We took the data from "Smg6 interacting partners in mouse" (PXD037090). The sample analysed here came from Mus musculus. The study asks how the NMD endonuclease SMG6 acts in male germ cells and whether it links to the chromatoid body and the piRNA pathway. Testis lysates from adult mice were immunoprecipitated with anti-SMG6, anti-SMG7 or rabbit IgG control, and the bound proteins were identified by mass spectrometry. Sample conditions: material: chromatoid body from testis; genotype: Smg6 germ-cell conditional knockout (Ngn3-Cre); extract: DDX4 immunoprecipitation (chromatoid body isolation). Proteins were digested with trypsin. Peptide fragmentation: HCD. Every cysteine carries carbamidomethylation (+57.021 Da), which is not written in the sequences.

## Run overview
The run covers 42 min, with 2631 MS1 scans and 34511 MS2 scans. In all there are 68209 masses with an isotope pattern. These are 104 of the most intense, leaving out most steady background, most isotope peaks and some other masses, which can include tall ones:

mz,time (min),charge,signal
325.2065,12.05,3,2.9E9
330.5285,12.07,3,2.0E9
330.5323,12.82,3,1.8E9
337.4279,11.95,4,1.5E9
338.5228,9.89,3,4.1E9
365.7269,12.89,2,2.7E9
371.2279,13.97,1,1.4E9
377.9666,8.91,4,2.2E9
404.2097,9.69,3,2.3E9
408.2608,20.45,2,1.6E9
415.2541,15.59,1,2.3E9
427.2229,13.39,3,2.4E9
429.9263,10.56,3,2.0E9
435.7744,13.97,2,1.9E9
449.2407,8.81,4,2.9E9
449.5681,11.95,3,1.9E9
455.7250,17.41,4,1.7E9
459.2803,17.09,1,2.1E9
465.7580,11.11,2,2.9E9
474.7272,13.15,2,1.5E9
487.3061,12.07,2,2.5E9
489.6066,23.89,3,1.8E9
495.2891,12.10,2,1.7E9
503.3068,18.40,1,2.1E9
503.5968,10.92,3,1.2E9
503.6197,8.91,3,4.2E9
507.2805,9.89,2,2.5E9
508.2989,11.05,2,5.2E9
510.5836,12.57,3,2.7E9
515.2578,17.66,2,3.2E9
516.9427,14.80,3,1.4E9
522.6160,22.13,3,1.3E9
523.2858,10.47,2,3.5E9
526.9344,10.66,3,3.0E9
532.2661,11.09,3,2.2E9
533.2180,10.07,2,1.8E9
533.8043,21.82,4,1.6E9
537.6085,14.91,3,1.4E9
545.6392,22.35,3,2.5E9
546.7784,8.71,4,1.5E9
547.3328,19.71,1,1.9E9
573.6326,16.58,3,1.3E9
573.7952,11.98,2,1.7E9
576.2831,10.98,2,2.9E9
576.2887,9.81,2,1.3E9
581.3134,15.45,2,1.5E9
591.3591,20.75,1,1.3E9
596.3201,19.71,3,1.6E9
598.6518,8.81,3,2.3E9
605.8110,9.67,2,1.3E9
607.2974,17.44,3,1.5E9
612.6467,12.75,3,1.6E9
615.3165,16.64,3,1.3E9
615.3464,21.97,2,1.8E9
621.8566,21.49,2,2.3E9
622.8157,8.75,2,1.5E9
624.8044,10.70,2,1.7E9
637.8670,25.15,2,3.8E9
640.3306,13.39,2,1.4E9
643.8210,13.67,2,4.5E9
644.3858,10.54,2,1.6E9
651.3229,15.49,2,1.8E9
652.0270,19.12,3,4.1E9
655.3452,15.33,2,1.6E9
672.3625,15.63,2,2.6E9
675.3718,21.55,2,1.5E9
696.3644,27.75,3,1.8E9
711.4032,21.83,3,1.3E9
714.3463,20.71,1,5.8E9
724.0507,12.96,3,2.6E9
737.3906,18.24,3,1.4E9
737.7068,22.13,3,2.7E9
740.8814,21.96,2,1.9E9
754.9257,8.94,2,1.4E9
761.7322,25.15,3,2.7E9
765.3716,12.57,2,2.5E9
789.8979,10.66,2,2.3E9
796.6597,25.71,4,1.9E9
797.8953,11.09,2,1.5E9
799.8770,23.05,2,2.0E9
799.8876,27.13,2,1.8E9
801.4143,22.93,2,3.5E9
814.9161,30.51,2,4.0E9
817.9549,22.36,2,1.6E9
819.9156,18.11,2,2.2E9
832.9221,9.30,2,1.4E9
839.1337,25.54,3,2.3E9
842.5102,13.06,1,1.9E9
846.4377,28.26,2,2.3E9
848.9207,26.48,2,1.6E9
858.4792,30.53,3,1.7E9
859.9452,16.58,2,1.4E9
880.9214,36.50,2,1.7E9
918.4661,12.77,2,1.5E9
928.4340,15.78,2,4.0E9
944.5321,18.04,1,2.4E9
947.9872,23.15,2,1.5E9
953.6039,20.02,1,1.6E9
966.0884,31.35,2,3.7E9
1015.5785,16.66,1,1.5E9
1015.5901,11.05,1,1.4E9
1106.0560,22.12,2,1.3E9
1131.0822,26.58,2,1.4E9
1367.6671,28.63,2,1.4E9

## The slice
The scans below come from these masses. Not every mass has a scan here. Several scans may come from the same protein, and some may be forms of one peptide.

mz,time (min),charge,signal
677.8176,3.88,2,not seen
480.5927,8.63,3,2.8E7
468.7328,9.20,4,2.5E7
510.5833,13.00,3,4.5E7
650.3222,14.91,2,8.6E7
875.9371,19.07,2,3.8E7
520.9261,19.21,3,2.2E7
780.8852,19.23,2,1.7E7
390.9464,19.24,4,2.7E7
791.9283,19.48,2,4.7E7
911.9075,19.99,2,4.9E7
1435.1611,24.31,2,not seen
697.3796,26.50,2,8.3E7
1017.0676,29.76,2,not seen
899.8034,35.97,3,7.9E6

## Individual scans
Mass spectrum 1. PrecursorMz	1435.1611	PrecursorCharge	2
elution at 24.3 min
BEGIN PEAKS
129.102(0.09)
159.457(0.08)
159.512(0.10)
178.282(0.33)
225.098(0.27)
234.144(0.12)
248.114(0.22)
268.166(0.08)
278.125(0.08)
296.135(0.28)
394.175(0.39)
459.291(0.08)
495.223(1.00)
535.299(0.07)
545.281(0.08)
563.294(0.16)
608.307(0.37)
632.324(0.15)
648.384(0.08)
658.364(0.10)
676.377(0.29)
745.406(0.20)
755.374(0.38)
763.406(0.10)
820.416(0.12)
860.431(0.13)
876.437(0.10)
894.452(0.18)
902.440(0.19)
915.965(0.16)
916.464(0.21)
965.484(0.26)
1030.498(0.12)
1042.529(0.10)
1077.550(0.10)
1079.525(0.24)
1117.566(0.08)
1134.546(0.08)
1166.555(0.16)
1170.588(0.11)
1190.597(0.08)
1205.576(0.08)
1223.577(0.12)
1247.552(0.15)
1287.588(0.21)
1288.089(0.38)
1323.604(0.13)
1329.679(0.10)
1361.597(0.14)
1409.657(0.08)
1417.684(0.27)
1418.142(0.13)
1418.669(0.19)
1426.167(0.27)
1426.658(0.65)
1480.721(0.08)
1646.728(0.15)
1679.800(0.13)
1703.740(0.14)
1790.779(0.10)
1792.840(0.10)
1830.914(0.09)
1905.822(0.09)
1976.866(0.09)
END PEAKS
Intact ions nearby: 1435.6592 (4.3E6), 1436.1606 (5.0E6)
Candidates, best first:
- HSAPGLLSMANSGPSTNGCQFFITCSK (prob. 99%)
Fragment assignments: y1-H2O = 129.102, b2 = 225.098, y2 = 234.144, int(PGL) = 268.166, b3-H2O = 278.125, b3 = 296.135, y3 = 394.175, y4 = 495.223, a6 = 535.299, b6-H2O = 545.281, b6 = 563.294, y5 = 608.307, a7 = 648.384, b7-H2O = 658.364, b7 = 676.377, b8-H2O = 745.406, y6 = 755.374, b8 = 763.406, b9-H2O = 876.437, b9 = 894.452, y7 = 902.440, b10 = 965.484, y8 = 1030.498, b11 = 1079.525, b12 = 1166.555, b13-H2O = 1205.576, b13 = 1223.577, y10 = 1247.552, y24^2+ = 1287.588, y24^2+ iso1 = 1288.089, y11 = 1361.597, y14 = 1646.728, y15 = 1703.740, y16 = 1790.779

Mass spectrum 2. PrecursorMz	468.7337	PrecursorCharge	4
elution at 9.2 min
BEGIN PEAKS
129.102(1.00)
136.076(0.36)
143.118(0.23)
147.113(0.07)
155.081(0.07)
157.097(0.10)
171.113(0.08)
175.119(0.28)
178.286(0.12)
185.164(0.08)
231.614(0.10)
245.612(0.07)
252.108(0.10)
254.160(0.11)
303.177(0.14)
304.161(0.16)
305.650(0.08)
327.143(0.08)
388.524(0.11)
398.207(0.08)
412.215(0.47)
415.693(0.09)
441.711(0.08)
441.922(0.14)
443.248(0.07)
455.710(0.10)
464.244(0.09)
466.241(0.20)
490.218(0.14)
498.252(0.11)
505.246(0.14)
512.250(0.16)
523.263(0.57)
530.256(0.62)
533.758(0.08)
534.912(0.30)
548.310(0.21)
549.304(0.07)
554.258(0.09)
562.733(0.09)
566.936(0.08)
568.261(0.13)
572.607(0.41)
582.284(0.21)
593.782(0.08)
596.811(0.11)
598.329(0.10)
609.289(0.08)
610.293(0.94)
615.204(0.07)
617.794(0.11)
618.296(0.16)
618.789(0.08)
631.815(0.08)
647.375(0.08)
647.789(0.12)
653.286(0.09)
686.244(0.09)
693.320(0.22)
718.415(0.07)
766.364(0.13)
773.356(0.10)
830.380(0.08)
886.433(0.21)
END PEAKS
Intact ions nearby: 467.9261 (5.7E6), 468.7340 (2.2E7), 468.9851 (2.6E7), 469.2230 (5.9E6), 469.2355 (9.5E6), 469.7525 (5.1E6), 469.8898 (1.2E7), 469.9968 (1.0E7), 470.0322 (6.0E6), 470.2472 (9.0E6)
Candidates, best first:
- HNTHYIKDPGVSGYQR (prob. 99%)
Fragment assignments: immonium Y = 136.076, y1 = 175.119, b4^2+ = 245.612, b2 = 252.108, y2 = 303.177, y5^2+ = 305.650, b5^2+ = 327.143, b10^3+ = 388.524, y3 = 466.241, b4 = 490.218, b8^2+ = 505.246, y4 = 523.263, b10^2+ = 582.284, y5 = 610.293, b11^2+ = 631.815, b6 = 766.364

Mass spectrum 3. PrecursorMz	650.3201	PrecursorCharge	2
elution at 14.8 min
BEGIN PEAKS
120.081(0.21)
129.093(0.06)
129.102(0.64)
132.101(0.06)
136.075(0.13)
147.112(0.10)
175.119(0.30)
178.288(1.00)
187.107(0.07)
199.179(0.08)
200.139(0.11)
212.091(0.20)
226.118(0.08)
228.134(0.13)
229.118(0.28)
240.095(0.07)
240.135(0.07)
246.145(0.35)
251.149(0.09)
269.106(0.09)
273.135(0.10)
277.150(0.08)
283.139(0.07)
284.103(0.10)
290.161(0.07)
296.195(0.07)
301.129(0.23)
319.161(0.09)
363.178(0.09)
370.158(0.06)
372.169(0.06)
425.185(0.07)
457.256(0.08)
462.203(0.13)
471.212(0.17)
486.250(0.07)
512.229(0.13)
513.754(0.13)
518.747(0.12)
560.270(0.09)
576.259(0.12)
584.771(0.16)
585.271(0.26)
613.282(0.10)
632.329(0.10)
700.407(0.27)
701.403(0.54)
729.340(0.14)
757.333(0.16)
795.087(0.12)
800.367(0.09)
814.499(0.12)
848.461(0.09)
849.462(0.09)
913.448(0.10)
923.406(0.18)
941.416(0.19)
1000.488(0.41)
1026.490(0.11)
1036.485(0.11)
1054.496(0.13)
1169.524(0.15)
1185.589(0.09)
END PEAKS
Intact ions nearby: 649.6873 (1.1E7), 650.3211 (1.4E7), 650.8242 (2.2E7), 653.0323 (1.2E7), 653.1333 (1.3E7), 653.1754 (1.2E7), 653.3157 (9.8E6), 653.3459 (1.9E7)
Candidates, best first:
- DKHMTSGPSINI (prob. 99%)
Fragment assignments: y1 = 132.101, b2-H2O = 226.118, y2-H2O = 228.134, y2-NH3 = 229.118, y2 = 246.145, b3-H2O = 363.178, b7-H2O^2+ = 370.158, b9-H2O^2+ = 462.203, b9^2+ = 471.212, b4 = 512.229, b10-H2O^2+ = 518.747, b11-NH3^2+ = 576.259, b11^2+ = 584.771, b5 = 613.282, a7 = 729.340, b7 = 757.333, b9-H2O = 923.406, b9 = 941.416, b10-H2O = 1036.485, b10 = 1054.496

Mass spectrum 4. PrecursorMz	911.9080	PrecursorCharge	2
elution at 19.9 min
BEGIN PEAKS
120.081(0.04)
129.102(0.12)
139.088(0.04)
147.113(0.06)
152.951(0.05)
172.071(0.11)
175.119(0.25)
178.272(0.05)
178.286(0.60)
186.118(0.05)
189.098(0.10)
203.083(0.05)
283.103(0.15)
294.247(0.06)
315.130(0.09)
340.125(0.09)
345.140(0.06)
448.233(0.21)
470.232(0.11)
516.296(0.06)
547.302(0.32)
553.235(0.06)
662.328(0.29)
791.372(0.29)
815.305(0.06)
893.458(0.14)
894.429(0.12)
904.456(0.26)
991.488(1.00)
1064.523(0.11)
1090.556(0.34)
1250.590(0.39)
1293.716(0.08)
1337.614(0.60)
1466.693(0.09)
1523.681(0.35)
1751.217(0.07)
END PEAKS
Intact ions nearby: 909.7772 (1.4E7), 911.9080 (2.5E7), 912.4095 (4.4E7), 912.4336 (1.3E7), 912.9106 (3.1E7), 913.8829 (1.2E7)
Candidates, best first:
- GNQGESCVSLEDVCLR (prob. 99%)
Fragment assignments: b2 = 172.071, y1 = 175.119, b3-NH3 = 283.103, int(QGE) = 315.130, b4-NH3 = 340.125, y3 = 448.233, y4 = 547.302, y5 = 662.328, y6 = 791.372, b8-NH3 = 815.305, y7 = 904.456, y8 = 991.488, y9 = 1090.556, y10 = 1250.590, y11 = 1337.614, y13 = 1523.681

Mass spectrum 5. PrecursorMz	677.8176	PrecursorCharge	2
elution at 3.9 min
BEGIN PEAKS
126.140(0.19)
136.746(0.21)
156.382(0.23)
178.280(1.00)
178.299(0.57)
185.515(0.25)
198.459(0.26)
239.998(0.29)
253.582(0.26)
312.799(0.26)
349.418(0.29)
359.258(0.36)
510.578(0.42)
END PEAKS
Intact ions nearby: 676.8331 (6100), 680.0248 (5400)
Candidates, best first:
- LSCSNDDFGVLK (prob. 30%)
Fragment assignments: y3 = 359.258

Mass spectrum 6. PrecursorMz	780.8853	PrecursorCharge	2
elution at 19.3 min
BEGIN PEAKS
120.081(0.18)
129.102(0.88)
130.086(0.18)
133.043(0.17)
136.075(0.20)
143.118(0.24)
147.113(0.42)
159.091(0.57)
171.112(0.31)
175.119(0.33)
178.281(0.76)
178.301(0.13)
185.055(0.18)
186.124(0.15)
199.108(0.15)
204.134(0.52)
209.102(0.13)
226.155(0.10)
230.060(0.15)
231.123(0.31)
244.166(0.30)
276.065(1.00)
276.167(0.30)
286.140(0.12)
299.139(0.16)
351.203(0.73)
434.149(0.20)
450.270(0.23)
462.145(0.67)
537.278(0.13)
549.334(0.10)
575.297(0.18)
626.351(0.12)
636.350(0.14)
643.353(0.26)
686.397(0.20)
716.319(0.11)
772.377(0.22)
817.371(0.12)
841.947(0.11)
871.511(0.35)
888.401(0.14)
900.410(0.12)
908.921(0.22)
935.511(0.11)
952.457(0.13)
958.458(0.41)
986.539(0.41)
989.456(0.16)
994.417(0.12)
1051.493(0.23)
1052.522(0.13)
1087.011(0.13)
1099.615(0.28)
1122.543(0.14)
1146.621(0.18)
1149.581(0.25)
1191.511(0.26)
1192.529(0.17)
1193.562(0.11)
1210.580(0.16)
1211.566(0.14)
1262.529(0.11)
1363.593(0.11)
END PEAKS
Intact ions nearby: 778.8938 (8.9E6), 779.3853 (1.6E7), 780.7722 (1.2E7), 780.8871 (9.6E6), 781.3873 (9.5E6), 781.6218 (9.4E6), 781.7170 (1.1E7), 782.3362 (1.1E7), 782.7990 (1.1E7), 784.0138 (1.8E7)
Candidates, best first:
- CDWLDGKHVVFGK (prob. 99%)
Fragment assignments: immonium F = 120.081, y1-H2O = 129.102, y1-NH3 = 130.086, a1 = 133.043, y1 = 147.113, immonium W = 159.091, y2-H2O = 186.124, y2 = 204.134, b2 = 276.065, int(LDG) = 286.140, y3 = 351.203, a3 = 434.149, y4 = 450.270, b3 = 462.145, y5 = 549.334, y11^2+ = 643.353, y6 = 686.397, prec-NH3^2+ = 772.377, y8 = 871.511, y9 = 986.539, b8-H2O = 994.417, y10 = 1099.615, b10 = 1210.580

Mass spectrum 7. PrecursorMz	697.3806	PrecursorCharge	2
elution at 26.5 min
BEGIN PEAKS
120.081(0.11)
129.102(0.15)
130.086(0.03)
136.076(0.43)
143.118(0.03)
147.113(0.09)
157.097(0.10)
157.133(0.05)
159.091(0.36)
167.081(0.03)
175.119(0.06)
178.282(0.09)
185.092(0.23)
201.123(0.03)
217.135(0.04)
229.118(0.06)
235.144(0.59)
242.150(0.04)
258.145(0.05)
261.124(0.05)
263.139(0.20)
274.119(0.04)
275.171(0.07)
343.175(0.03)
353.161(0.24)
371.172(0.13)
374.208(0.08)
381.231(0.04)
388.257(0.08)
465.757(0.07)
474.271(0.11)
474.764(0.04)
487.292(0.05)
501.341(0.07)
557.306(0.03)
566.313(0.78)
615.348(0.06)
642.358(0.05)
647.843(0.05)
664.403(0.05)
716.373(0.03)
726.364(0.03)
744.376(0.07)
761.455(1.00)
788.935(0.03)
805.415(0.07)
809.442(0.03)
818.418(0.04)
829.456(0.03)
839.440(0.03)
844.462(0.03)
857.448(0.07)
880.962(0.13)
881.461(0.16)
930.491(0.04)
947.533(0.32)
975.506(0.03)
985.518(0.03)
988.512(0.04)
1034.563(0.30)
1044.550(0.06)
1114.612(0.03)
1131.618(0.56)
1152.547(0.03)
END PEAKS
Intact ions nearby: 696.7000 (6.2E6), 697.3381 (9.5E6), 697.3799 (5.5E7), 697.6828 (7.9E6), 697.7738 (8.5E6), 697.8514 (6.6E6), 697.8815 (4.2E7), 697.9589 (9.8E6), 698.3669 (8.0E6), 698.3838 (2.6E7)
Candidates, best first:
- VYPSWPYLLQK (prob. 99%)
Fragment assignments: y1-H2O = 129.102, y1-NH3 = 130.086, immonium Y = 136.076, y1 = 147.113, int(PS-CO) = 157.097, immonium W = 159.091, int(PS-H2O) = 167.081, int(PS) = 185.092, a2 = 235.144, int(LQ) = 242.150, y2-NH3 = 258.145, int(YP) = 261.124, b2 = 263.139, int(SW) = 274.119, y2 = 275.171, int(PSW-H2O) = 353.161, int(PSW) = 371.172, int(PYL) = 374.208, y6^2+ = 381.231, y3 = 388.257, y7-NH3^2+ = 465.757, y7^2+ = 474.271, int(PYLL) = 487.292, y4 = 501.341, y9-H2O^2+ = 557.306, y9^2+ = 566.313, int(PYLLQ) = 615.348, y10^2+ = 647.843, y5 = 664.403, int(PSWPYL) = 744.376, y6 = 761.455, y7 = 947.533, y8 = 1034.563, y9 = 1131.618

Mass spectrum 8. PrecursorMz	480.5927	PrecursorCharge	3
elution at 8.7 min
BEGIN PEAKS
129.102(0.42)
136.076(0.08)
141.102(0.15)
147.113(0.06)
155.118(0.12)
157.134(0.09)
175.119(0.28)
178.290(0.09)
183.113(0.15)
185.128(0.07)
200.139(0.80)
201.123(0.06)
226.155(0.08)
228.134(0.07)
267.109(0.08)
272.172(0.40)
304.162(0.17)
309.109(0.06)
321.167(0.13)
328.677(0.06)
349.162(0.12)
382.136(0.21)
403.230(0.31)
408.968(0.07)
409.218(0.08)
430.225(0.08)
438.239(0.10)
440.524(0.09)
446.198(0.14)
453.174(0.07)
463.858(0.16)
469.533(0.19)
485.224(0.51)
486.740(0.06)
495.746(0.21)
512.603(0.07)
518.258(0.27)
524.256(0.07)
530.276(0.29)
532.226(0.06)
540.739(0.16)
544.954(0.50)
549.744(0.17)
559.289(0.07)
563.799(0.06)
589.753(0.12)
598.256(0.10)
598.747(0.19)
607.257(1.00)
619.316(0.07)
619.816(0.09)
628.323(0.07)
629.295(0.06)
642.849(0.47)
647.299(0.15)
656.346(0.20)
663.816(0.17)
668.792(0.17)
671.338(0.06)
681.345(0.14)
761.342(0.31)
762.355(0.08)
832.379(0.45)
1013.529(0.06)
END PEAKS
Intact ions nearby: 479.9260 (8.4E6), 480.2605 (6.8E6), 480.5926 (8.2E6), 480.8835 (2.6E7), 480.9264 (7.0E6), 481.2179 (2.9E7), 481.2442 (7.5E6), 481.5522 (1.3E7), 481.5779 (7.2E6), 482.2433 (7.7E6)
Candidates, best first:
- LAENKDLPQQQR (prob. 90%)
Fragment assignments: a2 = 157.134, y1 = 175.119, b2 = 185.128, y5^2+ = 328.677, y4 = 559.289, y9^2+ = 563.799, y10-H2O^2+ = 619.316, y10-H2O^2+ iso1 = 619.816, y10^2+ = 628.323, y5 = 656.346, b6 = 671.338
Probably mixed in: NIDEHANEDVER (3+), giving b2 = 228.134, y2 = 304.162, y3 = 403.230, y4 = 518.258, y5 = 647.299, y6 = 761.342, y7 = 832.379

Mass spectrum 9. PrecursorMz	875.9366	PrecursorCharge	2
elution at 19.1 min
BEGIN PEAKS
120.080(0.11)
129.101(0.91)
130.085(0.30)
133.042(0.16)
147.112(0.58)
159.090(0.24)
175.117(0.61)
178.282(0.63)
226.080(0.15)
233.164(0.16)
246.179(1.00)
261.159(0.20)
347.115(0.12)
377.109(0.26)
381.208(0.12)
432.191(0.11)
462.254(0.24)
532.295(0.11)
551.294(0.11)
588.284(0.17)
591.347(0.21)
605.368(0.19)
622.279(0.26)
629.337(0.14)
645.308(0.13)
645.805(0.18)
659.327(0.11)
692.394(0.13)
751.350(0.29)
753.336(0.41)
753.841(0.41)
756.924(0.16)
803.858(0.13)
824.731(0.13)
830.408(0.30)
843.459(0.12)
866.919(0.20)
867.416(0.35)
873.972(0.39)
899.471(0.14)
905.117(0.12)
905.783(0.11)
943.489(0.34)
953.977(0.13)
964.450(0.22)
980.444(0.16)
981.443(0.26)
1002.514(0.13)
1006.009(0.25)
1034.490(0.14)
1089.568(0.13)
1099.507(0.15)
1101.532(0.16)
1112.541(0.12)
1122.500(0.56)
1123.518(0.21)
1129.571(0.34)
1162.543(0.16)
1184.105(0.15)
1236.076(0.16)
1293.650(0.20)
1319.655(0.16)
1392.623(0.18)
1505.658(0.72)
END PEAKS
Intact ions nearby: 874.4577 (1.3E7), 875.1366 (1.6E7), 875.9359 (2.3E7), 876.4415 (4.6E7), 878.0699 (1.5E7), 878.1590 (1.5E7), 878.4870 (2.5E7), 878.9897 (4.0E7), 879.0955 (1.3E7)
Candidates, best first:
- GMKDRLELWCTDVK (prob. 99%)
Fragment assignments: y1-H2O = 129.101, y1-NH3 = 130.085, immonium C(cam) = 133.042, y1 = 147.112, immonium W = 159.090, y2 = 246.179, int(CTD) = 377.109, b4 = 432.191, y4 = 462.254, b5 = 588.284, y5 = 622.279, b10^2+ = 645.308, b10^2+ iso1 = 645.805, b12^2+ = 753.336, b12^2+ iso1 = 753.841, b7 = 830.408, prec-H2O^2+ = 866.919, prec-NH3^2+ = 867.416, b8 = 943.489, b9-NH3 = 1112.541, b9 = 1129.571, y10 = 1319.655, b12 = 1505.658

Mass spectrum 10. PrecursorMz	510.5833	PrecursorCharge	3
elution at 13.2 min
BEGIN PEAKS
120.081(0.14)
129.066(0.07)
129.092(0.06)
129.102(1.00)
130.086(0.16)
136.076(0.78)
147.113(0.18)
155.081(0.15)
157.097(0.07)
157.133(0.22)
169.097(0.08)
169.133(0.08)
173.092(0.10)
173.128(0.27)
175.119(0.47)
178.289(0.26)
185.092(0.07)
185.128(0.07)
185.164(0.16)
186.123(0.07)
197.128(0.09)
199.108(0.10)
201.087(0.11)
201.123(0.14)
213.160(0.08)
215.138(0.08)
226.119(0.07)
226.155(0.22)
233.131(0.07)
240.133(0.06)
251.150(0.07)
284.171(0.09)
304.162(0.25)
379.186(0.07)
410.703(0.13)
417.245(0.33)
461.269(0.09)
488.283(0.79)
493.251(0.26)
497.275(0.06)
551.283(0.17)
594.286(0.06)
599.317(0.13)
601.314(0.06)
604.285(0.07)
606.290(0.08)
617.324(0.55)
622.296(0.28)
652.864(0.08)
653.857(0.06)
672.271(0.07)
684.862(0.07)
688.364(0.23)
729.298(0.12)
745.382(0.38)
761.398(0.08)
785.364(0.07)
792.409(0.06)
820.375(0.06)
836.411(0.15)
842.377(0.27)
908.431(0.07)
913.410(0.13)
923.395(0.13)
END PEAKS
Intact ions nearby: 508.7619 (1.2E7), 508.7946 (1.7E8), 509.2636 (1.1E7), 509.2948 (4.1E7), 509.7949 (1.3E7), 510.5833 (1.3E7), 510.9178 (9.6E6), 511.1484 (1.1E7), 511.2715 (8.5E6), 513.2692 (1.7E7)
Candidates, best first:
- IGGHGAEYGAEALER (prob. 70%)
- VGGHAAEYGAEALER (prob. 20%)
Different peptides fit this precursor.
Fragment assignments for the first candidate: int(GA) = 129.066, immonium Y = 136.076, int(AL-CO) = 157.133, int(AE-CO) = 173.092, y1 = 175.119, int(AL) = 185.128, int(AE) = 201.087, y2 = 304.162, y3 = 417.245, y4 = 488.283, b6 = 493.251, y5-H2O = 599.317, b7-H2O = 604.285, y5 = 617.324, b7 = 622.296, y6 = 688.364, y7 = 745.382, b9 = 842.377, b10 = 913.410

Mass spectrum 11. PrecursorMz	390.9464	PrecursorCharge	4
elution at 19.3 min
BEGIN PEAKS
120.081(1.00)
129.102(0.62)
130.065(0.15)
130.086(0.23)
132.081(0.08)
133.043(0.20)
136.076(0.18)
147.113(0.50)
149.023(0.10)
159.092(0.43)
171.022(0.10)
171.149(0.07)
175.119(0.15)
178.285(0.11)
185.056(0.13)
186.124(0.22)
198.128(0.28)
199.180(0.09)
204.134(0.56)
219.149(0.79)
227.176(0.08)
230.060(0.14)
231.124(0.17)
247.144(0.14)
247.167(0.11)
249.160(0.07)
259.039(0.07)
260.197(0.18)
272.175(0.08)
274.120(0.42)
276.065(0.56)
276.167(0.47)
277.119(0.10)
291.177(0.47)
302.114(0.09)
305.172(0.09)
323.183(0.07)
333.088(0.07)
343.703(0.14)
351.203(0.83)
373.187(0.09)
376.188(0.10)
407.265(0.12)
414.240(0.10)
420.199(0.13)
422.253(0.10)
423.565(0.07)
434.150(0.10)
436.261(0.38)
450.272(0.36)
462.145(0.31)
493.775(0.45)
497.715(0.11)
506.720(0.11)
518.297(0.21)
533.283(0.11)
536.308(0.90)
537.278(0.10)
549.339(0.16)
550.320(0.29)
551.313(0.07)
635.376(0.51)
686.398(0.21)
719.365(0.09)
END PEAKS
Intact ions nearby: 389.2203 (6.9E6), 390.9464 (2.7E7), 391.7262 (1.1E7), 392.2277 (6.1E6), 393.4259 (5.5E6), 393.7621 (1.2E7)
The same neutral mass as scan 6, in a different charge state and at about the same time. Shared peaks include scan 6's b2, b3, y1, y2, y3, y4, y5 and y6.
Candidates, best first:
- CDWLDGKHVVFGK (prob. 99%)
Fragment assignments: immonium F = 120.081, y1-H2O = 129.102, y1-NH3 = 130.086, a1 = 133.043, y1 = 147.113, immonium W = 159.092, y2-H2O = 186.124, y2 = 204.134, int(VF-CO) = 219.149, int(VF) = 247.144, int(DW-CO) = 274.120, b2 = 276.065, y8^3+ = 291.177, int(DW) = 302.114, int(GKH) = 323.183, y6^2+ = 343.703, y3 = 351.203, int(GKHV) = 422.253, a3 = 434.150, y8^2+ = 436.261, y4 = 450.272, b3 = 462.145, y9^2+ = 493.775, b8-H2O^2+ = 497.715, b8^2+ = 506.720, y5 = 549.339, y10^2+ = 550.320, y6 = 686.398

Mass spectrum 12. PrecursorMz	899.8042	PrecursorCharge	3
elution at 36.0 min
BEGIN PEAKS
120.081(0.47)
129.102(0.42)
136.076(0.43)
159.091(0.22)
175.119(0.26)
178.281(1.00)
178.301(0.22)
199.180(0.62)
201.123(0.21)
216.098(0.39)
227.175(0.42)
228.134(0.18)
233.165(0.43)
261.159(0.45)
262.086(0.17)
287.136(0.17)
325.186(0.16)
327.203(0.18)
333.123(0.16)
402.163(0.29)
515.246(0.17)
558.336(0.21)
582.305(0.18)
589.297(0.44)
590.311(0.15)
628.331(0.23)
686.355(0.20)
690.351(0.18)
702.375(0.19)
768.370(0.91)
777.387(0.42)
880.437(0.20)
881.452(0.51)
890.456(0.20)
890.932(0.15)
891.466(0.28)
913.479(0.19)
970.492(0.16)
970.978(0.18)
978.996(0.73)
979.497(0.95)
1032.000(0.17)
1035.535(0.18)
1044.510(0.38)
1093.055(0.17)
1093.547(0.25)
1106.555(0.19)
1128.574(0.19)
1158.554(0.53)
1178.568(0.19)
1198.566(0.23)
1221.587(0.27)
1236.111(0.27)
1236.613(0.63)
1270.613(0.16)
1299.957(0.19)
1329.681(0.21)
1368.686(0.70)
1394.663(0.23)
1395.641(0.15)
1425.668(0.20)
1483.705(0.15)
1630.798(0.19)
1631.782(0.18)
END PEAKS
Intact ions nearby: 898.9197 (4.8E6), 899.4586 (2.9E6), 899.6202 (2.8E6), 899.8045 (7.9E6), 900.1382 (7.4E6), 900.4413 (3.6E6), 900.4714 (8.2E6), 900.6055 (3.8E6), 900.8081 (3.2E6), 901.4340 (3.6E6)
Candidates, best first:
- LLSQADIPTKFDPINYLGEYLMR (prob. 99%)
Fragment assignments: immonium F = 120.081, immonium Y = 136.076, y1 = 175.119, a2 = 199.180, int(LS) = 201.123, int(SQ) = 216.098, b2 = 227.175, int(IN) = 228.134, int(SQA) = 287.136, int(PIN) = 325.186, int(PTK) = 327.203, int(SQAD) = 402.163, y4 = 582.305, int(PTKFD) = 589.297, b6 = 628.331, y6 = 768.370, y7 = 881.452, y16-NH3^2+ = 970.492, y16^2+ = 978.996, y16^2+ iso1 = 979.497, y17^2+ = 1035.535, y8 = 1044.510, y18^2+ = 1093.055, y19^2+ = 1128.574, y9 = 1158.554, y21^2+ = 1236.111, y21^2+ iso1 = 1236.613, b12 = 1329.681, y11 = 1368.686, y12 = 1483.705, y13 = 1630.798

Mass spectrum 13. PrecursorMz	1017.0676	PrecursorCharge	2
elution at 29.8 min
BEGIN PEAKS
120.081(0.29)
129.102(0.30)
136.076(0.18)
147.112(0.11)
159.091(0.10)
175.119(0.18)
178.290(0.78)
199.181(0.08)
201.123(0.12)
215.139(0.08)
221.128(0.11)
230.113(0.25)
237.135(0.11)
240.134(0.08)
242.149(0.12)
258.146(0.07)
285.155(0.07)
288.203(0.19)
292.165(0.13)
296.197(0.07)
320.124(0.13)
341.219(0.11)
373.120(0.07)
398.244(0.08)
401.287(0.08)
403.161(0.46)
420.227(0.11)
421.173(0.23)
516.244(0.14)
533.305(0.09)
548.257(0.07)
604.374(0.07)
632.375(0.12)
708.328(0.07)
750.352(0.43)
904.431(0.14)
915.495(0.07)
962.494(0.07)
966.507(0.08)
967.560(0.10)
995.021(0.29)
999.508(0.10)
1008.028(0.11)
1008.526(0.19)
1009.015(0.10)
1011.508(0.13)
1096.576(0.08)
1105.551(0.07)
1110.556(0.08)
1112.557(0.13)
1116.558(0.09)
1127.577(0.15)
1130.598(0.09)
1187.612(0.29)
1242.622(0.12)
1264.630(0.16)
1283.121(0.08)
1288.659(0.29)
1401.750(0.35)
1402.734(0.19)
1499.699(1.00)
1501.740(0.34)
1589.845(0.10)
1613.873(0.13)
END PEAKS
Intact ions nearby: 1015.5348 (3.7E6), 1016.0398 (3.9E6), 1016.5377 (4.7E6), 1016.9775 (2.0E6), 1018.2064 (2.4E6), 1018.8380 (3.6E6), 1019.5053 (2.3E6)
Candidates, best first:
- YKQIVLTGILEQVVNCR (prob. 99%)
Fragment assignments: immonium Y = 136.076, y1 = 175.119, b2 = 292.165, int(QIV) = 341.219, b3 = 420.227, b4 = 533.305, y4 = 548.257, b5 = 632.375, y7 = 904.431, y8-H2O = 999.508, y9 = 1130.598, y10 = 1187.612, y11 = 1288.659, y12 = 1401.750, y14 = 1613.873

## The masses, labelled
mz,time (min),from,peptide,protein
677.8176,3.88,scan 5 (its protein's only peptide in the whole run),LSCSNDDFGVLK (only a guess),"Olfactory receptor GA_x5J8B7W5KGR-591839-591418 (Q8K519), if the peptide is right (rests on one peptide)"
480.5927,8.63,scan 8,LAENKDLPQQQR,Efcab5
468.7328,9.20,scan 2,HNTHYIKDPGVSGYQR,Efcab5
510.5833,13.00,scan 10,IGGHGAEYGAEALER (uncertain),"Hba-a1, if the peptide is right"
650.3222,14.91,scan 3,DKHMTSGPSINI,RIKEN cDNA 1700020N01 gene (Q8CF20)
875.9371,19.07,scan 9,GMKDRLELWCTDVK,Psmd13
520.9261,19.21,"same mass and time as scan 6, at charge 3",CDWLDGKHVVFGK,Ppih
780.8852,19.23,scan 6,CDWLDGKHVVFGK,Ppih
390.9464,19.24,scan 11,CDWLDGKHVVFGK,Ppih
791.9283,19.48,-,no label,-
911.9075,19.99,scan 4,GNQGESCVSLEDVCLR,RIKEN cDNA 1700020N01 gene (Q8CF20)
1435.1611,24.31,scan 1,HSAPGLLSMANSGPSTNGCQFFITCSK,Ppih
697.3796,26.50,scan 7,VYPSWPYLLQK,RIKEN cDNA 1700020N01 gene (Q8CF20)
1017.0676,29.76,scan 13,YKQIVLTGILEQVVNCR,Vps35
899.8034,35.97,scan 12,LLSQADIPTKFDPINYLGEYLMR,Efcab5

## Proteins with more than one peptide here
- Scans 1, 6 and 11: 2 peptides of Peptidyl-prolyl cis-trans isomerase H (Ppih, Q9D868). These scans cover residues 104-143 of its 188 residues.
- Scans 2, 8 and 12: 3 peptides of EF-hand calcium-binding domain-containing protein 5 (Efcab5, A0JP43). These scans cover residues 10-48 and 252-263 of its 1406 residues.
- Scans 3, 4 and 7: 3 peptides of RIKEN cDNA 1700020N01 gene (1700020N01Rik, Q8CF20). These scans cover residues 6-21 and 65-87 of its 87 residues.